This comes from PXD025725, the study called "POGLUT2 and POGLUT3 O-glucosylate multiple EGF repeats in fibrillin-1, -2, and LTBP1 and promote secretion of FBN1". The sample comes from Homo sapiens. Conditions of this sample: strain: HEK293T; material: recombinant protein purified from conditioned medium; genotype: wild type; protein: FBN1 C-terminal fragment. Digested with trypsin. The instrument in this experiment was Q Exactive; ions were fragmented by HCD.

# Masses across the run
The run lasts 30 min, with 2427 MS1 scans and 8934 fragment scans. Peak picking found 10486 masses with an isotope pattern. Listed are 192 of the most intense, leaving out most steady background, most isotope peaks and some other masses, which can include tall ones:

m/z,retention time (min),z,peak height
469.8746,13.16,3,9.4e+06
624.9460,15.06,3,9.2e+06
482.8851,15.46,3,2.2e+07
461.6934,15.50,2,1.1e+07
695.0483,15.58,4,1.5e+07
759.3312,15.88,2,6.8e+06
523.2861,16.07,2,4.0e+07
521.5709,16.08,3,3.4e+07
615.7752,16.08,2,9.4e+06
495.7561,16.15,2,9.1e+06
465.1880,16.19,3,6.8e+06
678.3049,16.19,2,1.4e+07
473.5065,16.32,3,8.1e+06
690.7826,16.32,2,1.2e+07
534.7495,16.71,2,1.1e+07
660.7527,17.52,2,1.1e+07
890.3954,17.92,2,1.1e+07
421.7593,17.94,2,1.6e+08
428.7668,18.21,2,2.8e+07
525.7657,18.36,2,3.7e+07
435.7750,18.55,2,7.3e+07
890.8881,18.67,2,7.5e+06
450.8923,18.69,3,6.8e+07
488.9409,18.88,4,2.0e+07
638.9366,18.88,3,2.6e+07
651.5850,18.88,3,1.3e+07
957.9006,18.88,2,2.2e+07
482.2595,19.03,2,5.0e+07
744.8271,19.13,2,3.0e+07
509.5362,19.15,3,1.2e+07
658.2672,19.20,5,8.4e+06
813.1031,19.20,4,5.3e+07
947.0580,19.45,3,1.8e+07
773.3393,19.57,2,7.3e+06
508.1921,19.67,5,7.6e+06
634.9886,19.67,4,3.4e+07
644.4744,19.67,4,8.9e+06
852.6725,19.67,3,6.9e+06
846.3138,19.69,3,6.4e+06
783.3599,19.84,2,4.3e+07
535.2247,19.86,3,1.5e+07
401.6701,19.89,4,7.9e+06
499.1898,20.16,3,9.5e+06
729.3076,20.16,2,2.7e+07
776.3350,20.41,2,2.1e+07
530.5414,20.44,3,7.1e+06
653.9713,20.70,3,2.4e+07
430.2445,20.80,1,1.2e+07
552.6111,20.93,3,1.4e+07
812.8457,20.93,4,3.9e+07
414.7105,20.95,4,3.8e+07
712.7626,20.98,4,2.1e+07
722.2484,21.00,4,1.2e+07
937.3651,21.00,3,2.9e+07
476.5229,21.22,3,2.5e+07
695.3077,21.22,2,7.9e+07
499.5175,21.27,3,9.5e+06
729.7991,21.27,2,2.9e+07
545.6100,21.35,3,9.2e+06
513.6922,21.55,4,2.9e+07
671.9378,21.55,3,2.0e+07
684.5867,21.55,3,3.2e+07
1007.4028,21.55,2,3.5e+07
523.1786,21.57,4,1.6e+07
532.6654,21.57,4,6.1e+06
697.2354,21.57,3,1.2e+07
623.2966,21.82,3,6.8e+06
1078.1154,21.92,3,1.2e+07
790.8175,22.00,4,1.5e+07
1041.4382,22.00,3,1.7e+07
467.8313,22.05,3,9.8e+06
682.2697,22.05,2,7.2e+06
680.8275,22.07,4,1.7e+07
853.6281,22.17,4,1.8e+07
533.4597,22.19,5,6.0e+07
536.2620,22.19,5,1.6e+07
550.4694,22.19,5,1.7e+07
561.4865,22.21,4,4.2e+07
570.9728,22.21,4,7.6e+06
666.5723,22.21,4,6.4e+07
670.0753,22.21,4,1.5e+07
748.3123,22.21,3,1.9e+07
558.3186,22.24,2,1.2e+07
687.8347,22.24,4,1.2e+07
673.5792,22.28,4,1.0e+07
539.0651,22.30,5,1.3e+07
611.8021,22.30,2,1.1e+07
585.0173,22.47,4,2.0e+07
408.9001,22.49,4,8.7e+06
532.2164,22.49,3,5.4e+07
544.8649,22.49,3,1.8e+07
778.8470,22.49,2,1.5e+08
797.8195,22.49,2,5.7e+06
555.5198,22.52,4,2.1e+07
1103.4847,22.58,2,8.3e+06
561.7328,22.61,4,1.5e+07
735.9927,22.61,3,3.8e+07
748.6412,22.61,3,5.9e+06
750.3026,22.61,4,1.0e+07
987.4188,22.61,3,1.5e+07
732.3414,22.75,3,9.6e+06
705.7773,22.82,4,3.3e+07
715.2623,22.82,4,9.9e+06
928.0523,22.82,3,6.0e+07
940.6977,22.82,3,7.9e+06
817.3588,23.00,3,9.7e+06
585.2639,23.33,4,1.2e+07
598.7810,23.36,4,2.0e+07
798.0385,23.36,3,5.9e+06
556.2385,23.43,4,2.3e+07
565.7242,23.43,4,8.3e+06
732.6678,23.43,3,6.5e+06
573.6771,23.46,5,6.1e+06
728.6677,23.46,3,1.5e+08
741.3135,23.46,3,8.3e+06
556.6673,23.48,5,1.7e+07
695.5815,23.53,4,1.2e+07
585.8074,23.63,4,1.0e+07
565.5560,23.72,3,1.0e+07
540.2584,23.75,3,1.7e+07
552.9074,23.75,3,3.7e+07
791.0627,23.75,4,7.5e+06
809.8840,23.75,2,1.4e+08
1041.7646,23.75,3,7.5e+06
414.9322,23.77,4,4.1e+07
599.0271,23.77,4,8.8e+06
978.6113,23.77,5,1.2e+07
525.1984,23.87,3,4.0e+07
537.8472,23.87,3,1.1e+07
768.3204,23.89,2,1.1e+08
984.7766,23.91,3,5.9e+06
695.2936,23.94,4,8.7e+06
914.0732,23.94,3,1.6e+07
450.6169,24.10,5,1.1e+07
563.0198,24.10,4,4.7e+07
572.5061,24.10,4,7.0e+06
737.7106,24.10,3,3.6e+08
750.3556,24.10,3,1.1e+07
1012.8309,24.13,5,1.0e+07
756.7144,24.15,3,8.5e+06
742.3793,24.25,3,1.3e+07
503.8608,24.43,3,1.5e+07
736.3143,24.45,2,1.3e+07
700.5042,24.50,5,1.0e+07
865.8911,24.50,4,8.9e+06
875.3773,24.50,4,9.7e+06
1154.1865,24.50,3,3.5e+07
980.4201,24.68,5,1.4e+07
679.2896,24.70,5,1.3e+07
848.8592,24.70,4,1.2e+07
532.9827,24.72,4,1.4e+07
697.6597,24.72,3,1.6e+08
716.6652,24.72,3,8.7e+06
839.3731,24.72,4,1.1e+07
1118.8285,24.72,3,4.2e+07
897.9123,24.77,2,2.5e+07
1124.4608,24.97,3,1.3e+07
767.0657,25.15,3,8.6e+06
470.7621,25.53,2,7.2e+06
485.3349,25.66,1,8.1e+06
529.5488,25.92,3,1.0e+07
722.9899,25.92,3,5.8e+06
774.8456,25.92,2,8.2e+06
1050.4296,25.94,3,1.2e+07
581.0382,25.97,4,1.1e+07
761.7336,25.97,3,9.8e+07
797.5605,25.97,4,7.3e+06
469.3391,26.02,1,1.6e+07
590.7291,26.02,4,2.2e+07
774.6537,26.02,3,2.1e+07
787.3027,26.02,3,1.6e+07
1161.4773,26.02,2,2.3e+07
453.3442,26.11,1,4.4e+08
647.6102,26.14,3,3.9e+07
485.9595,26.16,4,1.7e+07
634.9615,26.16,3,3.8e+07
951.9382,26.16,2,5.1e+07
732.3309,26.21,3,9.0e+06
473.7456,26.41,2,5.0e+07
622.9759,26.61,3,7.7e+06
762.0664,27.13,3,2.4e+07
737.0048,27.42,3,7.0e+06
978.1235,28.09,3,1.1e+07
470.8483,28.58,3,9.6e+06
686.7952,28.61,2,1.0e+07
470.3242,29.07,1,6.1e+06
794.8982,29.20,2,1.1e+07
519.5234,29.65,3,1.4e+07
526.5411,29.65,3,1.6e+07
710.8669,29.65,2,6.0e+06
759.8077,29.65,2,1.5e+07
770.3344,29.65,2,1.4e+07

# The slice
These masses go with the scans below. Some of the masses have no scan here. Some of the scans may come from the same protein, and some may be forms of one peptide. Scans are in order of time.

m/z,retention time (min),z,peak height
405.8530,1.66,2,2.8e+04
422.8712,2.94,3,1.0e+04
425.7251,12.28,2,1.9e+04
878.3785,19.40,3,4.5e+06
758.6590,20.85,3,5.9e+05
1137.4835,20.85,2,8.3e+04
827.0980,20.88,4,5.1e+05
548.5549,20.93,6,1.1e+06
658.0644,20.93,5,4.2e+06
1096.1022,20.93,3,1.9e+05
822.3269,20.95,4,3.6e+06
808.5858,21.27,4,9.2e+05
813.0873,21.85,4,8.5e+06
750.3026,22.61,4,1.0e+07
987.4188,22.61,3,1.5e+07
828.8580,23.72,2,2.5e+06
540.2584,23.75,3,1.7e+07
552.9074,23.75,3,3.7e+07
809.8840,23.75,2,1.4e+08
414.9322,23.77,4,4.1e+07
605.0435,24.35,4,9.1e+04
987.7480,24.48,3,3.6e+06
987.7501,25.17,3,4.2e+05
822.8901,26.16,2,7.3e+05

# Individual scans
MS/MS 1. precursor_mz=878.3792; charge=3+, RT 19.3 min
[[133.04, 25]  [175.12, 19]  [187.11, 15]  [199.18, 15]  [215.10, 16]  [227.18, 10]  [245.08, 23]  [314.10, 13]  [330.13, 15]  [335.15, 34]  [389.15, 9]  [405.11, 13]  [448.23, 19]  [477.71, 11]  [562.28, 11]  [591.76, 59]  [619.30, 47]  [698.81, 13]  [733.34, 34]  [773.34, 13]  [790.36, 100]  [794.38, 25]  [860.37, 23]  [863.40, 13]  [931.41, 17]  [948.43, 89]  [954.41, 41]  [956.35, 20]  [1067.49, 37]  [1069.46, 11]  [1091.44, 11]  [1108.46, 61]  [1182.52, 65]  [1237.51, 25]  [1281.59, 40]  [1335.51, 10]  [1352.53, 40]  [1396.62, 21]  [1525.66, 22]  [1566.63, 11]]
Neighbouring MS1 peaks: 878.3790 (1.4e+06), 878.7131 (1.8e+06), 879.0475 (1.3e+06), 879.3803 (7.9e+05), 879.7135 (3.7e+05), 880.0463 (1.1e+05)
Marked peaks:
- y(1) +R, 175.12
- y(2) +C(+57.02), 335.15
- y(3) +L, 448.23
- y(4) +N, 562.28
- y(5) +G, 619.30
- y(6) +N, 733.34
- y(7) +G, 790.36
- y(9) +AS, 948.43
- y(10) +C(+57.02), 1108.46
- y(11) +E, 1237.51
- y(12) +D, 1352.53
- y(14) +DV, 1566.63
- b(2) +IL, 227.18
- b(7), 794.38
- b(8) +C(+57.02), 954.41
- b(8)²⁺, 477.71
- b(9) +I, 1067.49
- b(10) +D, 1182.52
- b(10)²⁺, 591.76
- b(11) +V, 1281.59
- b(12) +D, 1396.62
- b(12)²⁺, 698.81
- b(13) +E, 1525.66
- y(7)-NH3, 773.34
- y(8)-NH3, 860.37
- y(9)-NH3, 931.41
- y(10)-NH3, 1091.44
- y(12)-NH3, 1335.51
- a(2), 199.18
- int(DV-CO), 187.11
- int(DV), 215.10
- int(DE), 245.08
- int(DVD), 330.13
- int(DC(+57.02)I), 389.15
- int(DEC(+57.02)), 405.11
- immonium C(cam), 133.04
Candidates, best first:
1. ILSHNNDC(+57.02)IDVDEC(+57.02)ASGNGNLC(+57.02)R - confident

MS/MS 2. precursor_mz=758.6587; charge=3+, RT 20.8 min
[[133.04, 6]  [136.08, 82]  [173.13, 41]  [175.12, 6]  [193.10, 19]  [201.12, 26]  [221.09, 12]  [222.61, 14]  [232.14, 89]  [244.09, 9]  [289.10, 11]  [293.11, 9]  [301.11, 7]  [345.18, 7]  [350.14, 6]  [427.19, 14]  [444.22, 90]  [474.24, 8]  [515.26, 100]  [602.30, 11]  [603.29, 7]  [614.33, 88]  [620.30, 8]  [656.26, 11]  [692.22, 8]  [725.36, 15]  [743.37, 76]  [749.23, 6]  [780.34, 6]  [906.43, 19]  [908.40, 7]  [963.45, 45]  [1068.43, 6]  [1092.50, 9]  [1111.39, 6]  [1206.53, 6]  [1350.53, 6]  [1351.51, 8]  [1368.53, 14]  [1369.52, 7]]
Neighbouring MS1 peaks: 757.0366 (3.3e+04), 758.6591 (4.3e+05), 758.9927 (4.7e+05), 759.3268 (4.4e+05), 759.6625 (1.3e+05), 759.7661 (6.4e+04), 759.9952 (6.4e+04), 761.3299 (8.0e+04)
Marked peaks:
- y(1) +R, 175.12
- y(2) +G, 232.14
- y(4) +PD, 444.22
- y(4)²⁺, 222.61
- y(5) +A, 515.26
- y(6) +V, 614.33
- y(7) +E, 743.37
- y(8) +Y, 906.43
- y(9) +G, 963.45
- y(10) +E, 1092.50
- y(11) +N, 1206.53
- b(2) +TV, 201.12
- b(4) +GS, 345.18
- b(6) +FQ, 620.30
- b(7) +C(+57.02), 780.34
- b(8) +Q, 908.40
- b(9) +C(+57.02), 1068.43
- b(12) +NEG, 1368.53
- y(4)-NH3, 427.19
- y(7)-H2O, 725.36
- b(5)-H2O, 474.24
- b(6)-H2O, 602.30
- b(12)-H2O, 1350.53
- b(12)-NH3, 1351.51
- a(2), 173.13
- int(GY-CO), 193.10
- int(GY), 221.09
- int(NE), 244.09
- int(QC(+57.02)), 289.10
- int(YE), 293.11
- int(NEG), 301.11
- int(EGY), 350.14
- immonium C(cam), 133.04
- immonium Y, 136.08
Candidates, best first:
1. TVGSFQC(+57.02)QC(+57.02)NEGYEVAPDGR - confident

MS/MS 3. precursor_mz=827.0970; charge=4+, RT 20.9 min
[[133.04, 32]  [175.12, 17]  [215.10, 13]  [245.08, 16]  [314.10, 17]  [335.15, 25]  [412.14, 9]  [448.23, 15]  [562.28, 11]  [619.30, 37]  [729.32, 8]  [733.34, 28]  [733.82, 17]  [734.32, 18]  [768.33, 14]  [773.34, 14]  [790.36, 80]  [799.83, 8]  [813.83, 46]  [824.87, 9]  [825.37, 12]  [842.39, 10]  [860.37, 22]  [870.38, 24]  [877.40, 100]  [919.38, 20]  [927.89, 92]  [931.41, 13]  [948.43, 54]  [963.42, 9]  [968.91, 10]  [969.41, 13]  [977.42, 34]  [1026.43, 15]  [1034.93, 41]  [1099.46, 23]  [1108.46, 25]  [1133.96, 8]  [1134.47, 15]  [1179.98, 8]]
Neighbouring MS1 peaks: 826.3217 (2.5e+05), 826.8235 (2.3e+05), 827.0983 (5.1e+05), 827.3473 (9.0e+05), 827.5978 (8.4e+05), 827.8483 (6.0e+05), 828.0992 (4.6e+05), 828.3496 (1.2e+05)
Against scan 1, this peptide measures about 672.24 Da heavier. Shared peaks include that scan's y(2), y(3), y(4), y(5), y(6), y(7), y(9) and y(10). Moved by the same mass, divided by the ion's charge: scan 1's b(8)²⁺ to 813.83 (b(13)²⁺ here), b(10)²⁺ to 927.89 (b(15)²⁺ here), b(12)²⁺ to 1034.93 (b(17)²⁺ here).
Marked peaks:
- y(1) +R, 175.12
- y(2) +C(+57.02), 335.15
- y(3) +L, 448.23
- y(4) +N, 562.28
- y(5) +G, 619.30
- y(6) +N, 733.34
- y(7) +G, 790.36
- y(8) +S, 877.40
- y(9) +A, 948.43
- y(10) +C(+57.02), 1108.46
- b(3) +C(+57.02)NH, 412.14
- b(6) +GFI, 729.32
- b(12)²⁺, 733.82
- b(13)²⁺ +C(+57.02), 813.83
- b(14)²⁺ +I, 870.38
- b(15)²⁺ +D, 927.89
- b(16)²⁺ +V, 977.42
- b(17)²⁺ +D, 1034.93
- b(18)²⁺ +E, 1099.46
- y(7)-NH3, 773.34
- y(8)-NH3, 860.37
- y(9)-NH3, 931.41
- b(7)-NH3, 825.37
- b(15)-NH3²⁺, 919.38
- b(16)-NH3²⁺, 968.91
- b(17)-NH3²⁺, 1026.43
- a(1), 133.04
- int(DV), 215.10
- int(DE), 245.08
- b(12)²⁺ M+1, 734.32
- b(16)-NH3²⁺ M+1, 969.41
Candidates, best first:
1. C(+57.02)NHGFILSH(+57.02)NNDC(+57.02)IDVDEC(+57.02)ASGNGNLC(+57.02)R - likely
2. C(+57.02)NHGFILSHNND(+57.02)C(+57.02)IDVDEC(+57.02)ASGNGNLC(+57.02)R - unlikely
Same sequence; the site is what is uncertain.

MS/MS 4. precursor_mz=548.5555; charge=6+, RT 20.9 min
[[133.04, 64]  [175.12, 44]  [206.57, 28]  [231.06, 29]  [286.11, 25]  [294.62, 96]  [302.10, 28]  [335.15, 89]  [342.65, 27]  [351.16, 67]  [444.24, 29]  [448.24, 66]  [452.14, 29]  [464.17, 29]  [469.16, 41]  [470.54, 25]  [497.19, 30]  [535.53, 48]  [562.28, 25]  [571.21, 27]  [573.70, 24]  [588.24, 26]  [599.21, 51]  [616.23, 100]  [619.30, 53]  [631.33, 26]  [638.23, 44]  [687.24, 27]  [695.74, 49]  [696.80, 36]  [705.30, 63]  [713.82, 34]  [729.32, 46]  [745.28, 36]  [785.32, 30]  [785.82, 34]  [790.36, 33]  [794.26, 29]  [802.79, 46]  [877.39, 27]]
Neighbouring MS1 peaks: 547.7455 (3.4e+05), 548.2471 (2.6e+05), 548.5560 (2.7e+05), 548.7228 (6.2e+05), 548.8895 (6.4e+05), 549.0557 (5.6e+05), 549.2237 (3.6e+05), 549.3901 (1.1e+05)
Against scan 1, this peptide measures about 653.17 Da heavier. Recurring here: that scan's y(1), y(2), y(3), y(4), y(5) and y(7).
Marked peaks:
- y(1) +R, 175.12
- y(2) +C(+57.02), 335.15
- y(3) +L, 448.24
- y(4) +N, 562.28
- y(5) +G, 619.30
- y(7) +GN, 790.36
- y(8) +S, 877.39
- y(11)²⁺ +E(+37.96)C(+57.02)A, 638.23
- y(12)²⁺ +D, 695.74
- y(13)²⁺ +V, 745.28
- y(14)²⁺ +D, 802.79
- b(3)²⁺ +C(+57.02)NH, 206.57
- b(4) +G, 469.16
- b(5) +F, 616.23
- b(6) +I, 729.32
- b(12)²⁺, 705.30
- b(12)³⁺, 470.54
- b(13)²⁺ +C(+57.02), 785.32
- y(12)-NH3²⁺, 687.24
- b(4)-NH3, 452.14
- b(5)-NH3, 599.21
- b(12)-NH3²⁺, 696.80
- a(1), 133.04
- a(5), 588.24
- b(13)²⁺ M+1, 785.82
Candidates, best first:
1. C(+57.02)NHGFILSHNNDC(+57.02)IDVDEC(+57.02)ASGNGNLC(+57.02)R plus a potassium ion in place of a proton (+37.956 Da), site not determined - probable

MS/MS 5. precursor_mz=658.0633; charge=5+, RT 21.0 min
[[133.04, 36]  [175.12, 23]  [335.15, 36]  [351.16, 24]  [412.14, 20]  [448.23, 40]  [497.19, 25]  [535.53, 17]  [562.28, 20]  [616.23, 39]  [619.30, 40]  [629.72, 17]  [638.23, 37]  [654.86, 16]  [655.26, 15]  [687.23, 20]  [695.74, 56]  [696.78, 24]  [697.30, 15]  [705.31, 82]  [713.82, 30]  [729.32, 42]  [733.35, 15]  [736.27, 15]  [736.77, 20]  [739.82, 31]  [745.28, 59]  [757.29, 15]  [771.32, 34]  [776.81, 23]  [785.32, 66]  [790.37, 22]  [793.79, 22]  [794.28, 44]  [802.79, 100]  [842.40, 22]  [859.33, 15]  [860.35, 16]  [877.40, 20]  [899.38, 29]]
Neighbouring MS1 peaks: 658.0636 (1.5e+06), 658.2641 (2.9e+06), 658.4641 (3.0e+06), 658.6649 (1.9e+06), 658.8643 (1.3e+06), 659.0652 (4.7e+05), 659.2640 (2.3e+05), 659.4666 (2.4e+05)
Same neutral mass as scan 4, in a different charge state and at about the same time. A modification may sit on another residue here, which would move the fragments between the two sites. The peaks in common include that scan's y(4), y(5), y(7), y(8), y(11)²⁺, y(12)²⁺, y(13)²⁺ and y(14)²⁺.
Marked peaks:
- y(1) +R, 175.12
- y(2) +C(+57.02), 335.15
- y(3) +L, 448.23
- y(4) +N, 562.28
- y(5) +G, 619.30
- y(6) +N, 733.35
- y(7) +G, 790.37
- y(8) +S, 877.40
- y(11)²⁺ +E(+37.95)C(+57.02)A, 638.23
- y(12)²⁺ +D, 695.74
- y(13)²⁺ +V, 745.28
- y(14)²⁺ +D, 802.79
- y(15)²⁺ +I, 859.33
- b(3) +C(+57.02)NH, 412.14
- b(5) +GF, 616.23
- b(6) +I, 729.32
- b(7) +L, 842.40
- b(12)²⁺, 705.31
- b(13)²⁺ +C(+57.02), 785.32
- b(15)²⁺ +ID, 899.38
- y(12)-NH3²⁺, 687.23
- y(13)-H2O²⁺, 736.27
- y(13)-NH3²⁺, 736.77
- y(14)-H2O²⁺, 793.79
- y(14)-NH3²⁺, 794.28
- b(13)-NH3²⁺, 776.81
- a(1), 133.04
Candidates, best first:
1. C(+57.02)NHGFILSHNNDC(+57.02)IDVDEC(+57.02)ASGNGNLC(+57.02)R, carrying a calcium ion in place of two protons (+37.947 Da) at an undetermined site - probable

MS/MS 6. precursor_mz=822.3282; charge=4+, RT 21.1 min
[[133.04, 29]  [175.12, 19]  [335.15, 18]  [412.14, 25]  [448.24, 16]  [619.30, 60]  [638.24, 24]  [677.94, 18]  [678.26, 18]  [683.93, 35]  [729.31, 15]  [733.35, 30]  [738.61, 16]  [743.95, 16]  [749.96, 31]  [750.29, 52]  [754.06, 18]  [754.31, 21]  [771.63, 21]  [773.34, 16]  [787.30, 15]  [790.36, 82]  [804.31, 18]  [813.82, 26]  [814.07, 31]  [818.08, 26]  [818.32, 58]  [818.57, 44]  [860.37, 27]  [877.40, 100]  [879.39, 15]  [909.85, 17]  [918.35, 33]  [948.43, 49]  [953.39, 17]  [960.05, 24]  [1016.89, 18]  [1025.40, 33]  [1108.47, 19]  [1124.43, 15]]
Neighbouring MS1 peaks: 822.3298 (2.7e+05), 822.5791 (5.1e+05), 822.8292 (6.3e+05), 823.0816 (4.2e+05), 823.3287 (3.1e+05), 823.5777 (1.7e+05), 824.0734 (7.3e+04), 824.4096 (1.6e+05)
Marked peaks:
- y(1) +R, 175.12
- y(2) +C(+57.02), 335.15
- y(3) +L, 448.24
- y(5) +GN, 619.30
- y(6) +N, 733.35
- y(7) +G, 790.36
- y(8) +S, 877.40
- y(9) +A, 948.43
- y(10) +C(+57.02), 1108.47
- b(3) +C(+57.02)NH, 412.14
- b(6) +GFI, 729.31
- b(15)²⁺, 918.35
- b(17)²⁺ +VD, 1025.40
- b(17)³⁺, 683.93
- y(7)-NH3, 773.34
- y(8)-NH3, 860.37
- b(17)-NH3²⁺, 1016.89
- a(1), 133.04
Candidates, best first:
1. C(+57.02)NHGFILSHNNDC(+57.02)IDVDEC(+57.02)ASGNGNLC(+57.02)R with a calcium ion in place of two protons (+37.947 Da) (unlocalised) - possible

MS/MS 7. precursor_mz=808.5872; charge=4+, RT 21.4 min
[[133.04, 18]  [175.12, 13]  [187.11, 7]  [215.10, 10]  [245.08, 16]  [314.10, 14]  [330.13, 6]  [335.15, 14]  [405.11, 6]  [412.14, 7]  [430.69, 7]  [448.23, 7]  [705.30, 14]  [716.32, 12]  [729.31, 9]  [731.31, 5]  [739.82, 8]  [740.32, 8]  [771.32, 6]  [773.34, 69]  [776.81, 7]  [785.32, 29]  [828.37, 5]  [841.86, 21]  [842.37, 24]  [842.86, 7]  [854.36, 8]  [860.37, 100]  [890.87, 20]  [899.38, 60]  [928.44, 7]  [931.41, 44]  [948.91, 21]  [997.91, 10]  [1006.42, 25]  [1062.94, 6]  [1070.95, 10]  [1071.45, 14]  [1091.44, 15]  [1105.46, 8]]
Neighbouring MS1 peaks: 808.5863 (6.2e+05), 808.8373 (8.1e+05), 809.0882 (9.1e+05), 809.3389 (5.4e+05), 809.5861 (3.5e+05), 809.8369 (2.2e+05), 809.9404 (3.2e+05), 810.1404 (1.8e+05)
Marked peaks:
- y(1) +R, 175.12
- y(2) +C(+57.02), 335.15
- y(3) +L, 448.23
- y(6) +NGN(-17.03), 716.32
- y(7) +G, 773.34
- y(8) +S, 860.37
- y(8)²⁺, 430.69
- y(9) +A, 931.41
- y(10) +C(+57.02), 1091.44
- b(3) +C(+57.02)NH, 412.14
- b(6) +GFI, 729.31
- b(12)²⁺, 705.30
- b(13)²⁺ +C(+57.02), 785.32
- b(14)²⁺ +I, 841.86
- b(15)²⁺ +D, 899.38
- b(16)²⁺ +V, 948.91
- b(17)²⁺ +D, 1006.42
- b(18)²⁺ +E, 1070.95
- b(13)-NH3²⁺, 776.81
- b(15)-NH3²⁺, 890.87
- b(17)-NH3²⁺, 997.91
- a(1), 133.04
- int(DV-CO), 187.11
- int(DV), 215.10
- int(DE), 245.08
- int(DVD), 330.13
- int(DEC(+57.02)), 405.11
- b(14)²⁺ M+1, 842.37
- b(18)²⁺ M+1, 1071.45
Candidates, best first:
1. C(+57.02)NHGFILSHNNDC(+57.02)IDVDEC(+57.02)ASGNGN(-17.03)LC(+57.02)R - unlikely
2. C(+57.02)NHGFILSHNNDC(+57.02)IDVDEC(+57.02)ASGN(-17.03)GNLC(+57.02)R - unlikely
Same sequence; the site is what is uncertain.

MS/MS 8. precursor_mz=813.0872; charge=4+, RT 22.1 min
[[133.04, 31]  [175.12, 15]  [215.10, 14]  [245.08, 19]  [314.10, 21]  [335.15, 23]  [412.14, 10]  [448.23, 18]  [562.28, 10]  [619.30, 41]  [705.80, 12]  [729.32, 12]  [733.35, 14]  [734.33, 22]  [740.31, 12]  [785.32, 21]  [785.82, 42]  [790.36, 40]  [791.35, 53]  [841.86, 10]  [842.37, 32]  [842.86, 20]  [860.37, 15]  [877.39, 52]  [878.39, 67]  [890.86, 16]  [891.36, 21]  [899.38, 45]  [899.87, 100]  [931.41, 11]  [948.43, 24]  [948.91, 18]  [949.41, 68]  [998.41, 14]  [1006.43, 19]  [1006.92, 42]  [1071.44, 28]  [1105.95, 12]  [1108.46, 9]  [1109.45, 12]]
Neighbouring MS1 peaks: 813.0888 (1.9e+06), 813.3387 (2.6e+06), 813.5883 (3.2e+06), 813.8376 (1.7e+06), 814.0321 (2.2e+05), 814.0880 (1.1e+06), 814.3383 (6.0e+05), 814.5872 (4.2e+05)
Marked peaks:
- y(1) +R, 175.12
- y(2) +C(+57.02), 335.15
- y(3) +L, 448.23
- y(4) +N, 562.28
- y(5) +G, 619.30
- y(6) +N(+0.98), 734.33
- y(7) +G, 791.35
- y(8) +S, 878.39
- y(9) +A, 949.41
- y(10) +C(+57.02), 1109.45
- b(3) +C(+57.02)NH, 412.14
- b(6) +GFI, 729.32
- b(13)²⁺, 785.32
- b(14)²⁺ +I, 841.86
- b(15)²⁺ +D, 899.38
- b(16)²⁺ +V, 948.91
- b(17)²⁺ +D, 1006.43
- y(8)-H2O, 860.37
- y(9)-H2O, 931.41
- b(15)-NH3²⁺, 890.86
- a(1), 133.04
- int(DV), 215.10
- int(DE), 245.08
- b(15)-NH3²⁺ M+1, 891.36
- b(17)²⁺ M+1, 1006.92
Candidates, best first:
1. C(+57.02)NHGFILSHNNDC(+57.02)IDVDEC(+57.02)ASGN(+0.98)GNLC(+57.02)R - possible
2. C(+57.02)NHGFILSHN(+0.98)NDC(+57.02)IDVDEC(+57.02)ASGNGNLC(+57.02)R - unlikely
3. C(+57.02)NHGFILSHNN(+0.98)DC(+57.02)IDVDEC(+57.02)ASGNGNLC(+57.02)R - unlikely
Same sequence; the site is what is uncertain.

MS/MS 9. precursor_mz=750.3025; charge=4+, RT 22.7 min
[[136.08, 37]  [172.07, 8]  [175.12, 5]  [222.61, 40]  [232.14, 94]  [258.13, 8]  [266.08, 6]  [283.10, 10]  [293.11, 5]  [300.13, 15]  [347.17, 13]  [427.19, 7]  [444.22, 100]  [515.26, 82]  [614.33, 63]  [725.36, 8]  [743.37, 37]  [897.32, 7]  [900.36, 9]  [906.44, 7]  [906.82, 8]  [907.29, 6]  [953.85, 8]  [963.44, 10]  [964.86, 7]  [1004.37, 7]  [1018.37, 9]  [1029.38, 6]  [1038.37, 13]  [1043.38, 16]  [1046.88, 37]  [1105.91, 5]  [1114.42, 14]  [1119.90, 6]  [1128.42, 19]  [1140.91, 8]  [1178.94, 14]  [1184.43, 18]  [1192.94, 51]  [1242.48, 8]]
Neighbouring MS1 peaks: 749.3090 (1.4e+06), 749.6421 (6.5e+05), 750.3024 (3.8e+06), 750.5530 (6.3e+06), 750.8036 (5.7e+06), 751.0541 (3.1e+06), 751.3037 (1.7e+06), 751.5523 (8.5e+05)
Marked peaks:
- y(1) +R, 175.12
- y(2) +G, 232.14
- y(3) +D, 347.17
- y(4) +P, 444.22
- y(4)²⁺, 222.61
- y(5) +A, 515.26
- y(5)²⁺, 258.13
- y(6) +V, 614.33
- y(7) +E, 743.37
- b(2) +NG, 172.07
- b(3) +Q, 300.13
- y(4)-NH3, 427.19
- y(7)-H2O, 725.36
- b(3)-NH3, 283.10
- int(YE), 293.11
- immonium Y, 136.08
Candidates, best first:
1. NGQC(+57.02)INTVGSFQC(+57.02)QC(+57.02)NEGYEVAPDGR, carrying a calcium ion in place of two protons (+37.947 Da) at an undetermined site - possible

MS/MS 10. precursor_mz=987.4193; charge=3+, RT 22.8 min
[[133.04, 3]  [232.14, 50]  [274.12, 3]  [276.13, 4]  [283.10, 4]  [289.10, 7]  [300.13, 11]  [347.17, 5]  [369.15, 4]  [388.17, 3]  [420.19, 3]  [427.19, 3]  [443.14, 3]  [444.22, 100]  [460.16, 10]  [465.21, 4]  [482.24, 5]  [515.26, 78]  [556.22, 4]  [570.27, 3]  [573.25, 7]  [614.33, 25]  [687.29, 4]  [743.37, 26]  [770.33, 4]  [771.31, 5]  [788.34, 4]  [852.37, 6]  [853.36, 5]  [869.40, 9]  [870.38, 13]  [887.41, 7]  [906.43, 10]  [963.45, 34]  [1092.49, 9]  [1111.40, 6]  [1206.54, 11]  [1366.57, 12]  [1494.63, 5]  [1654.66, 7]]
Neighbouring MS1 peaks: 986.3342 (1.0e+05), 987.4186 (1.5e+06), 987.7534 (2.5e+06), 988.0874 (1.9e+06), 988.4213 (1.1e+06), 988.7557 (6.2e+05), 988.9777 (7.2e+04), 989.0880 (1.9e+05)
Against scan 2, this peptide measures about 686.28 Da heavier. Shared peaks include that scan's y(4), y(5), y(6), y(7), y(8), y(9), y(10) and y(11). Moved by the same mass: that scan's b(2) to 887.41 (b(8) here).
Marked peaks:
- y(2) +GR, 232.14
- y(3) +D, 347.17
- y(4) +P, 444.22
- y(5) +A, 515.26
- y(6) +V, 614.33
- y(7) +E, 743.37
- y(8) +Y, 906.43
- y(9) +G, 963.45
- y(10) +E, 1092.49
- y(11) +N, 1206.54
- y(12) +C(+57.02), 1366.57
- y(13) +Q, 1494.63
- y(14) +C(+57.02), 1654.66
- b(3) +NGQ, 300.13
- b(4) +C(+57.02), 460.16
- b(5) +I, 573.25
- b(6) +N, 687.29
- b(7) +T, 788.34
- b(8) +V, 887.41
- y(4)-NH3, 427.19
- b(3)-NH3, 283.10
- b(4)-NH3, 443.14
- b(5)-NH3, 556.22
- b(7)-H2O, 770.33
- b(7)-NH3, 771.31
- b(8)-H2O, 869.40
- b(8)-NH3, 870.38
- int(C(+57.02)I), 274.12
- int(FQ), 276.13
- int(QC(+57.02)), 289.10
- int(C(+57.02)IN), 388.17
- int(GSFQ), 420.19
- immonium C(cam), 133.04
Candidates, best first:
1. NGQC(+57.02)INTVGSFQC(+57.02)QC(+57.02)NEGYEVAPDGR - confident

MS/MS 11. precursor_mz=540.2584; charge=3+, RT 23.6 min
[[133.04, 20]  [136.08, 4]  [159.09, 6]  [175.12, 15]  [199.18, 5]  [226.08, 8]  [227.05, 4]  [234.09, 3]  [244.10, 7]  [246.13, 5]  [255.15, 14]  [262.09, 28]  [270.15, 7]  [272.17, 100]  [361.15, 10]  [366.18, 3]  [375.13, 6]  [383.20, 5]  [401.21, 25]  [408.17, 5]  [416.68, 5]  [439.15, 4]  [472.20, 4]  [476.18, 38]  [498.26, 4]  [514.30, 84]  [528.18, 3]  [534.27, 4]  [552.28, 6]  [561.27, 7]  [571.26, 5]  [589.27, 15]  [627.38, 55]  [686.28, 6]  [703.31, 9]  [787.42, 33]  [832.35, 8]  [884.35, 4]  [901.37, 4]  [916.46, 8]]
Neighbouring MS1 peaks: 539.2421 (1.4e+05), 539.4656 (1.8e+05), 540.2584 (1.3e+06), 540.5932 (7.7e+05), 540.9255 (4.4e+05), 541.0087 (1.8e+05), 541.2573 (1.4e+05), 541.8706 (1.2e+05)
Marked peaks:
- y(1) +R, 175.12
- y(2) +P, 272.17
- y(3) +E, 401.21
- y(4) +L, 514.30
- y(5) +L, 627.38
- y(6) +C(+57.02), 787.42
- y(7) +E, 916.46
- b(2) +TC(+57.02), 262.09
- b(3) +V, 361.15
- b(4) +D, 476.18
- b(5) +I, 589.27
- b(6) +N, 703.31
- b(7) +E, 832.35
- y(2)-NH3, 255.15
- y(3)-H2O, 383.20
- b(6)-NH3, 686.28
- a(2), 234.09
- a(5), 561.27
- int(NE-H2O), 226.08
- int(NE), 244.10
- int(C(+57.02)VD), 375.13
- int(DINE), 472.20
- immonium C(cam), 133.04
Candidates, best first:
1. TC(+57.02)VDINEC(+57.02)LLEPR - confident

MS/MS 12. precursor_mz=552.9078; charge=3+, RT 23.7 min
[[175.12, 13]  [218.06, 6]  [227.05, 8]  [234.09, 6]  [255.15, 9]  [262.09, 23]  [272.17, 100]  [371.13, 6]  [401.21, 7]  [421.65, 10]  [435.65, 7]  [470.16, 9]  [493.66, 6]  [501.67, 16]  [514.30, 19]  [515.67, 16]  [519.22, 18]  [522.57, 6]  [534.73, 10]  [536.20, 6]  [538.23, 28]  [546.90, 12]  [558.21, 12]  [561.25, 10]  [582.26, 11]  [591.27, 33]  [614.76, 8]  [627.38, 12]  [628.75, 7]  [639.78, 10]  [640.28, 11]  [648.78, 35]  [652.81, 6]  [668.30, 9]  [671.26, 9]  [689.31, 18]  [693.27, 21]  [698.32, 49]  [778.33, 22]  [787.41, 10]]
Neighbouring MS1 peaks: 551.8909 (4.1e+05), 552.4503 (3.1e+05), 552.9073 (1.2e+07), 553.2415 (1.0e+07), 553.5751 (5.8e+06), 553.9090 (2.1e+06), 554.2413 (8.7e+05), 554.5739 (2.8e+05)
Against scan 11, the neutral mass is about 37.95 Da heavier. Recurring here: scan 11's b(2), y(1), y(2), y(3), y(4), y(5) and y(6).
Marked peaks:
- y(1) +R, 175.12
- y(2) +P, 272.17
- y(3) +E, 401.21
- y(4) +L, 514.30
- y(5) +L, 627.38
- y(6) +C(+57.02), 787.41
- y(8)²⁺ +NE(+37.95), 534.73
- y(9)²⁺ +I, 591.27
- y(10)²⁺ +D, 648.78
- y(11)²⁺ +V, 698.32
- y(12)²⁺ +C(+57.02), 778.33
- y(12)³⁺, 519.22
- b(2) +TC(+57.02), 262.09
- y(2)-NH3, 255.15
- y(9)-H2O²⁺, 582.26
- y(10)-H2O²⁺, 639.78
- y(10)-NH3²⁺, 640.28
- y(11)-H2O²⁺, 689.31
- a(2), 234.09
- p-H2O³⁺, 546.90
Candidates, best first:
1. TC(+57.02)VDINEC(+57.02)LLEPR with a calcium ion in place of two protons (+37.947 Da) (unlocalised) - probable

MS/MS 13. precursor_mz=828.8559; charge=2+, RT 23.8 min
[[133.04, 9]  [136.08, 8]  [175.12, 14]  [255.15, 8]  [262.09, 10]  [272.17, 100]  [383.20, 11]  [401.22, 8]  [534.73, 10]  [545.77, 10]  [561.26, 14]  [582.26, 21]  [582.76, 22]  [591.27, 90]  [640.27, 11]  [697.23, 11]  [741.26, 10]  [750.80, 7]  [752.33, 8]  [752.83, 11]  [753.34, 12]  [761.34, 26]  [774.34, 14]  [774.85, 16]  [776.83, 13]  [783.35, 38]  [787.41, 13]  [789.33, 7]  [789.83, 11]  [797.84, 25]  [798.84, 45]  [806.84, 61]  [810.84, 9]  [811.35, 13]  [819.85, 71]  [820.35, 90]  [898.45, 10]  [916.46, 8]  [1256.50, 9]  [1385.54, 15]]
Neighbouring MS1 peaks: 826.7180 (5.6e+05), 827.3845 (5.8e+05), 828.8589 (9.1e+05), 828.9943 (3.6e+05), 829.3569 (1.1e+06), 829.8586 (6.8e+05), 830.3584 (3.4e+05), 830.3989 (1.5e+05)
Marked peaks: none
Candidates, best first: no peptide assigned

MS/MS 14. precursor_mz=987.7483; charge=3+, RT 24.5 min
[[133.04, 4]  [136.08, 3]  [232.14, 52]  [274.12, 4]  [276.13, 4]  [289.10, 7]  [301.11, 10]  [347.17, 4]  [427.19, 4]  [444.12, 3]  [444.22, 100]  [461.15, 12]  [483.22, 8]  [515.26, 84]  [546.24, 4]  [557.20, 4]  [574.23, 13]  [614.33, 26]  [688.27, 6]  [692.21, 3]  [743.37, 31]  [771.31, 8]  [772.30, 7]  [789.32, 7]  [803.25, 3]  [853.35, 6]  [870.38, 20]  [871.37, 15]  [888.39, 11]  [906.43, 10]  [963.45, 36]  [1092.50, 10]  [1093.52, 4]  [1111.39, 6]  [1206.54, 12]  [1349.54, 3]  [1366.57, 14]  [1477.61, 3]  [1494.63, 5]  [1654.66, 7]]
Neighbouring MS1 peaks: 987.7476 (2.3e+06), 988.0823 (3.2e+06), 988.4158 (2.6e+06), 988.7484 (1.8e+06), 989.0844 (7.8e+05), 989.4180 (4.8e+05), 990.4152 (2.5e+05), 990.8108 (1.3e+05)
Against scan 10, this peptide measures about 0.99 Da heavier. Shared peaks include scan 10's y(7), y(8), y(9), y(10), y(11), y(12), y(13) and y(14). Shifted by that mass: that scan's b(3) to 301.11, b(4) to 461.15, b(5) to 574.23, b(6) to 688.27, b(7) to 789.32.
Marked peaks:
- y(2) +GR, 232.14
- y(3) +D, 347.17
- y(4) +P, 444.22
- y(5) +A, 515.26
- y(6) +V, 614.33
- y(7) +E, 743.37
- y(8) +Y, 906.43
- y(9) +G, 963.45
- y(10) +E, 1092.50
- y(11) +N, 1206.54
- y(12) +C(+57.02), 1366.57
- y(13) +Q, 1494.63
- y(14) +C(+57.02), 1654.66
- b(3) +N(+0.98)GQ, 301.11
- b(4) +C(+57.02), 461.15
- b(5) +I, 574.23
- b(6) +N, 688.27
- b(7) +T, 789.32
- b(8) +V, 888.39
- y(4)-NH3, 427.19
- y(12)-NH3, 1349.54
- y(13)-NH3, 1477.61
- b(4)-NH3, 444.12
- b(5)-NH3, 557.20
- b(7)-H2O, 771.31
- b(7)-NH3, 772.30
- b(8)-H2O, 870.38
- b(8)-NH3, 871.37
- a(5), 546.24
- int(C(+57.02)I), 274.12
- int(FQ), 276.13
- int(QC(+57.02)), 289.10
- immonium C(cam), 133.04
- immonium Y, 136.08
Candidates, best first:
1. N(+0.98)GQC(+57.02)INTVGSFQC(+57.02)QC(+57.02)NEGYEVAPDGR - probable
2. NGQ(+0.98)C(+57.02)INTVGSFQC(+57.02)QC(+57.02)NEGYEVAPDGR - unlikely
Same sequence; the site is what is uncertain.

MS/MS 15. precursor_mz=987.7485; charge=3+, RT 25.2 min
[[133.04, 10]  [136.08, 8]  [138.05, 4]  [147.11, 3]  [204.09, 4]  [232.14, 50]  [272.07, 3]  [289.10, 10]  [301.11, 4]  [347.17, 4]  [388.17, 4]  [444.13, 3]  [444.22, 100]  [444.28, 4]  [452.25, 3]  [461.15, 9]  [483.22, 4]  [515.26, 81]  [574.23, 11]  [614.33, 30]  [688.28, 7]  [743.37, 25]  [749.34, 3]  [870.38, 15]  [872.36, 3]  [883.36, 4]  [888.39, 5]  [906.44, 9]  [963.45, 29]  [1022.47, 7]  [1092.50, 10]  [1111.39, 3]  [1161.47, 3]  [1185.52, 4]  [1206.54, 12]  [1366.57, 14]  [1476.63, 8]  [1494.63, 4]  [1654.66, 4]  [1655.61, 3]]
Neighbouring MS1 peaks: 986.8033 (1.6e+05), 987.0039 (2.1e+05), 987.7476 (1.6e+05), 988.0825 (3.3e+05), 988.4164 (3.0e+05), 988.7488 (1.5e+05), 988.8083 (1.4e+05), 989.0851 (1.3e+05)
Same precursor as scan 14. Recurring here: that scan's y(7), y(8), y(9), y(10), y(11), y(12), y(13) and y(14).
Marked peaks:
- y(2) +GR, 232.14
- y(3) +D, 347.17
- y(4) +P, 444.22
- y(5) +A, 515.26
- y(6) +V, 614.33
- y(7) +E, 743.37
- y(8) +Y, 906.44
- y(9) +G, 963.45
- y(10) +E, 1092.50
- y(11) +N, 1206.54
- y(12) +C(+57.02), 1366.57
- y(13) +Q, 1494.63
- y(14) +C(+57.02), 1654.66
- b(3) +N(+0.98)GQ, 301.11
- b(4) +C(+57.02), 461.15
- b(5) +I, 574.23
- b(6) +N, 688.28
- b(8) +TV, 888.39
- y(13)-H2O, 1476.63
- y(15)-NH3²⁺, 883.36
- b(8)-H2O, 870.38
- int(QC(+57.02)), 289.10
- int(C(+57.02)IN), 388.17
- immonium C(cam), 133.04
- immonium Y, 136.08
Candidates, best first:
1. N(+0.98)GQC(+57.02)INTVGSFQC(+57.02)QC(+57.02)NEGYEVAPDGR - confident

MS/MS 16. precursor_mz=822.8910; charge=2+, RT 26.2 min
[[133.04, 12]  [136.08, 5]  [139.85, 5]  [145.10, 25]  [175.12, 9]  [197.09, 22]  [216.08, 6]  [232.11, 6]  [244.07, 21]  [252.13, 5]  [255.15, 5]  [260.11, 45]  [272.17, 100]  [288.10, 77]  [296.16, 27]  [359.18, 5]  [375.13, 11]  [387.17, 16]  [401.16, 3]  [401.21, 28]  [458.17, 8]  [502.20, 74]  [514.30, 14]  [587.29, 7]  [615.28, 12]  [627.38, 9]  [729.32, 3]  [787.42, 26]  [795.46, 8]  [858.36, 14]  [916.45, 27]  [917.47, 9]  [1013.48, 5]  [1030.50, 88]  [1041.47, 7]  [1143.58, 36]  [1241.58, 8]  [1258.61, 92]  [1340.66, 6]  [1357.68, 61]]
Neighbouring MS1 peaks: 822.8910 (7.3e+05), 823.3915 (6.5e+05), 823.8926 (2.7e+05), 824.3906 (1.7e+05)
Relative to scan 11, this peptide measures about 26.01 Da heavier. Recurring here: scan 11's y(1), y(2), y(3), y(4), y(5), y(6) and y(7). Shifted by that mass: that scan's b(2) to 288.10, b(3) to 387.17, b(4) to 502.20, b(5) to 615.28, b(6) to 729.32.
Marked peaks:
- y(1) +R, 175.12
- y(2) +P, 272.17
- y(3) +E, 401.21
- y(4) +L, 514.30
- y(5) +L, 627.38
- y(6) +C(+57.02), 787.42
- y(7) +E, 916.45
- y(8) +N, 1030.50
- y(9) +I, 1143.58
- y(10) +D, 1258.61
- y(11) +V, 1357.68
- b(2) +(+26.02)-TC(+57.02), 288.10
- b(3) +V, 387.17
- b(4) +D, 502.20
- b(5) +I, 615.28
- b(6) +N, 729.32
- b(7) +E, 858.36
- y(2)-NH3, 255.15
- y(8)-NH3, 1013.48
- y(10)-NH3, 1241.58
- y(11)-NH3, 1340.66
- a(2), 260.11
- a(3), 359.18
- a(5), 587.29
- int(C(+57.02)VD), 375.13
- immonium C(cam), 133.04
Candidates, best first:
1. (+26.02)-TC(+57.02)VDINEC(+57.02)LLEPR - probable

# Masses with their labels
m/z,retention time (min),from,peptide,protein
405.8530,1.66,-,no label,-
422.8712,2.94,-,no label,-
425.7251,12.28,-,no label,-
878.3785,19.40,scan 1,ILSHNNDC(+57.02)IDVDEC(+57.02)ASGNGNLC(+57.02)R,FBN1
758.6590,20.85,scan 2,TVGSFQC(+57.02)QC(+57.02)NEGYEVAPDGR,FBN1
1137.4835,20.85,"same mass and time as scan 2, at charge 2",TVGSFQC(+57.02)QC(+57.02)NEGYEVAPDGR,FBN1
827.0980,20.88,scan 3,C(+57.02)NHGFILSH(+57.02)NNDC(+57.02)IDVDEC(+57.02)ASGNGNLC(+57.02)R (uncertain),"FBN1, if the peptide is right"
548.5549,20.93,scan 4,"C(+57.02)NHGFILSHNNDC(+57.02)IDVDEC(+57.02)ASGNGNLC(+57.02)R and a potassium ion in place of a proton (+37.956 Da), position not fixed by the fragments",FBN1
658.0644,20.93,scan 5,"C(+57.02)NHGFILSHNNDC(+57.02)IDVDEC(+57.02)ASGNGNLC(+57.02)R and a calcium ion in place of two protons (+37.947 Da), position not fixed by the fragments",FBN1
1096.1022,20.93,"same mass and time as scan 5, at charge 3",C(+57.02)NHGFILSHNNDC(+57.02)IDVDEC(+57.02)ASGNGNLC(+57.02)R with a calcium ion in place of two protons (+37.947 Da); the site is not settled,FBN1
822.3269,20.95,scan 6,C(+57.02)NHGFILSHNNDC(+57.02)IDVDEC(+57.02)ASGNGNLC(+57.02)R + a calcium ion in place of two protons (+37.947 Da) (site open) (only a guess),"FBN1, if the peptide is right"
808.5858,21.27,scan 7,C(+57.02)NHGFILSHNNDC(+57.02)IDVDEC(+57.02)ASGNGN(-17.03)LC(+57.02)R (only a guess),"FBN1, if the peptide is right"
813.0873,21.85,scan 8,C(+57.02)NHGFILSHNNDC(+57.02)IDVDEC(+57.02)ASGN(+0.98)GNLC(+57.02)R (site uncertain),FBN1
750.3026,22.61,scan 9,NGQC(+57.02)INTVGSFQC(+57.02)QC(+57.02)NEGYEVAPDGR + a calcium ion in place of two protons (+37.947 Da) (site open) (only a guess),"FBN1, if the peptide is right"
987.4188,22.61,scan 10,NGQC(+57.02)INTVGSFQC(+57.02)QC(+57.02)NEGYEVAPDGR,FBN1
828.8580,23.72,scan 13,no label,-
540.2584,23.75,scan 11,TC(+57.02)VDINEC(+57.02)LLEPR,FBN1
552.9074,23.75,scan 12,"TC(+57.02)VDINEC(+57.02)LLEPR and a calcium ion in place of two protons (+37.947 Da), position not fixed by the fragments",FBN1
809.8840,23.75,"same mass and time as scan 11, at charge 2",TC(+57.02)VDINEC(+57.02)LLEPR,FBN1
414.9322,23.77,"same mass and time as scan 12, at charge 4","TC(+57.02)VDINEC(+57.02)LLEPR and a calcium ion in place of two protons (+37.947 Da), position not fixed by the fragments",FBN1
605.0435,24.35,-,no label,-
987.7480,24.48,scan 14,N(+0.98)GQC(+57.02)INTVGSFQC(+57.02)QC(+57.02)NEGYEVAPDGR (site uncertain),FBN1
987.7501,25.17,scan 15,N(+0.98)GQC(+57.02)INTVGSFQC(+57.02)QC(+57.02)NEGYEVAPDGR,FBN1
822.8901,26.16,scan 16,(+26.02)-TC(+57.02)VDINEC(+57.02)LLEPR,FBN1

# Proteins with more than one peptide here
- Scans 1, 2, 4, 5, 8, 10, 11, 12, 14, 15 and 16: 5 peptides of Fibrillin-1 (FBN1, P35555). These scans cover residues 1916-1982 of its 2871 residues. Scans 3, 6, 7 and 9 may belong here too.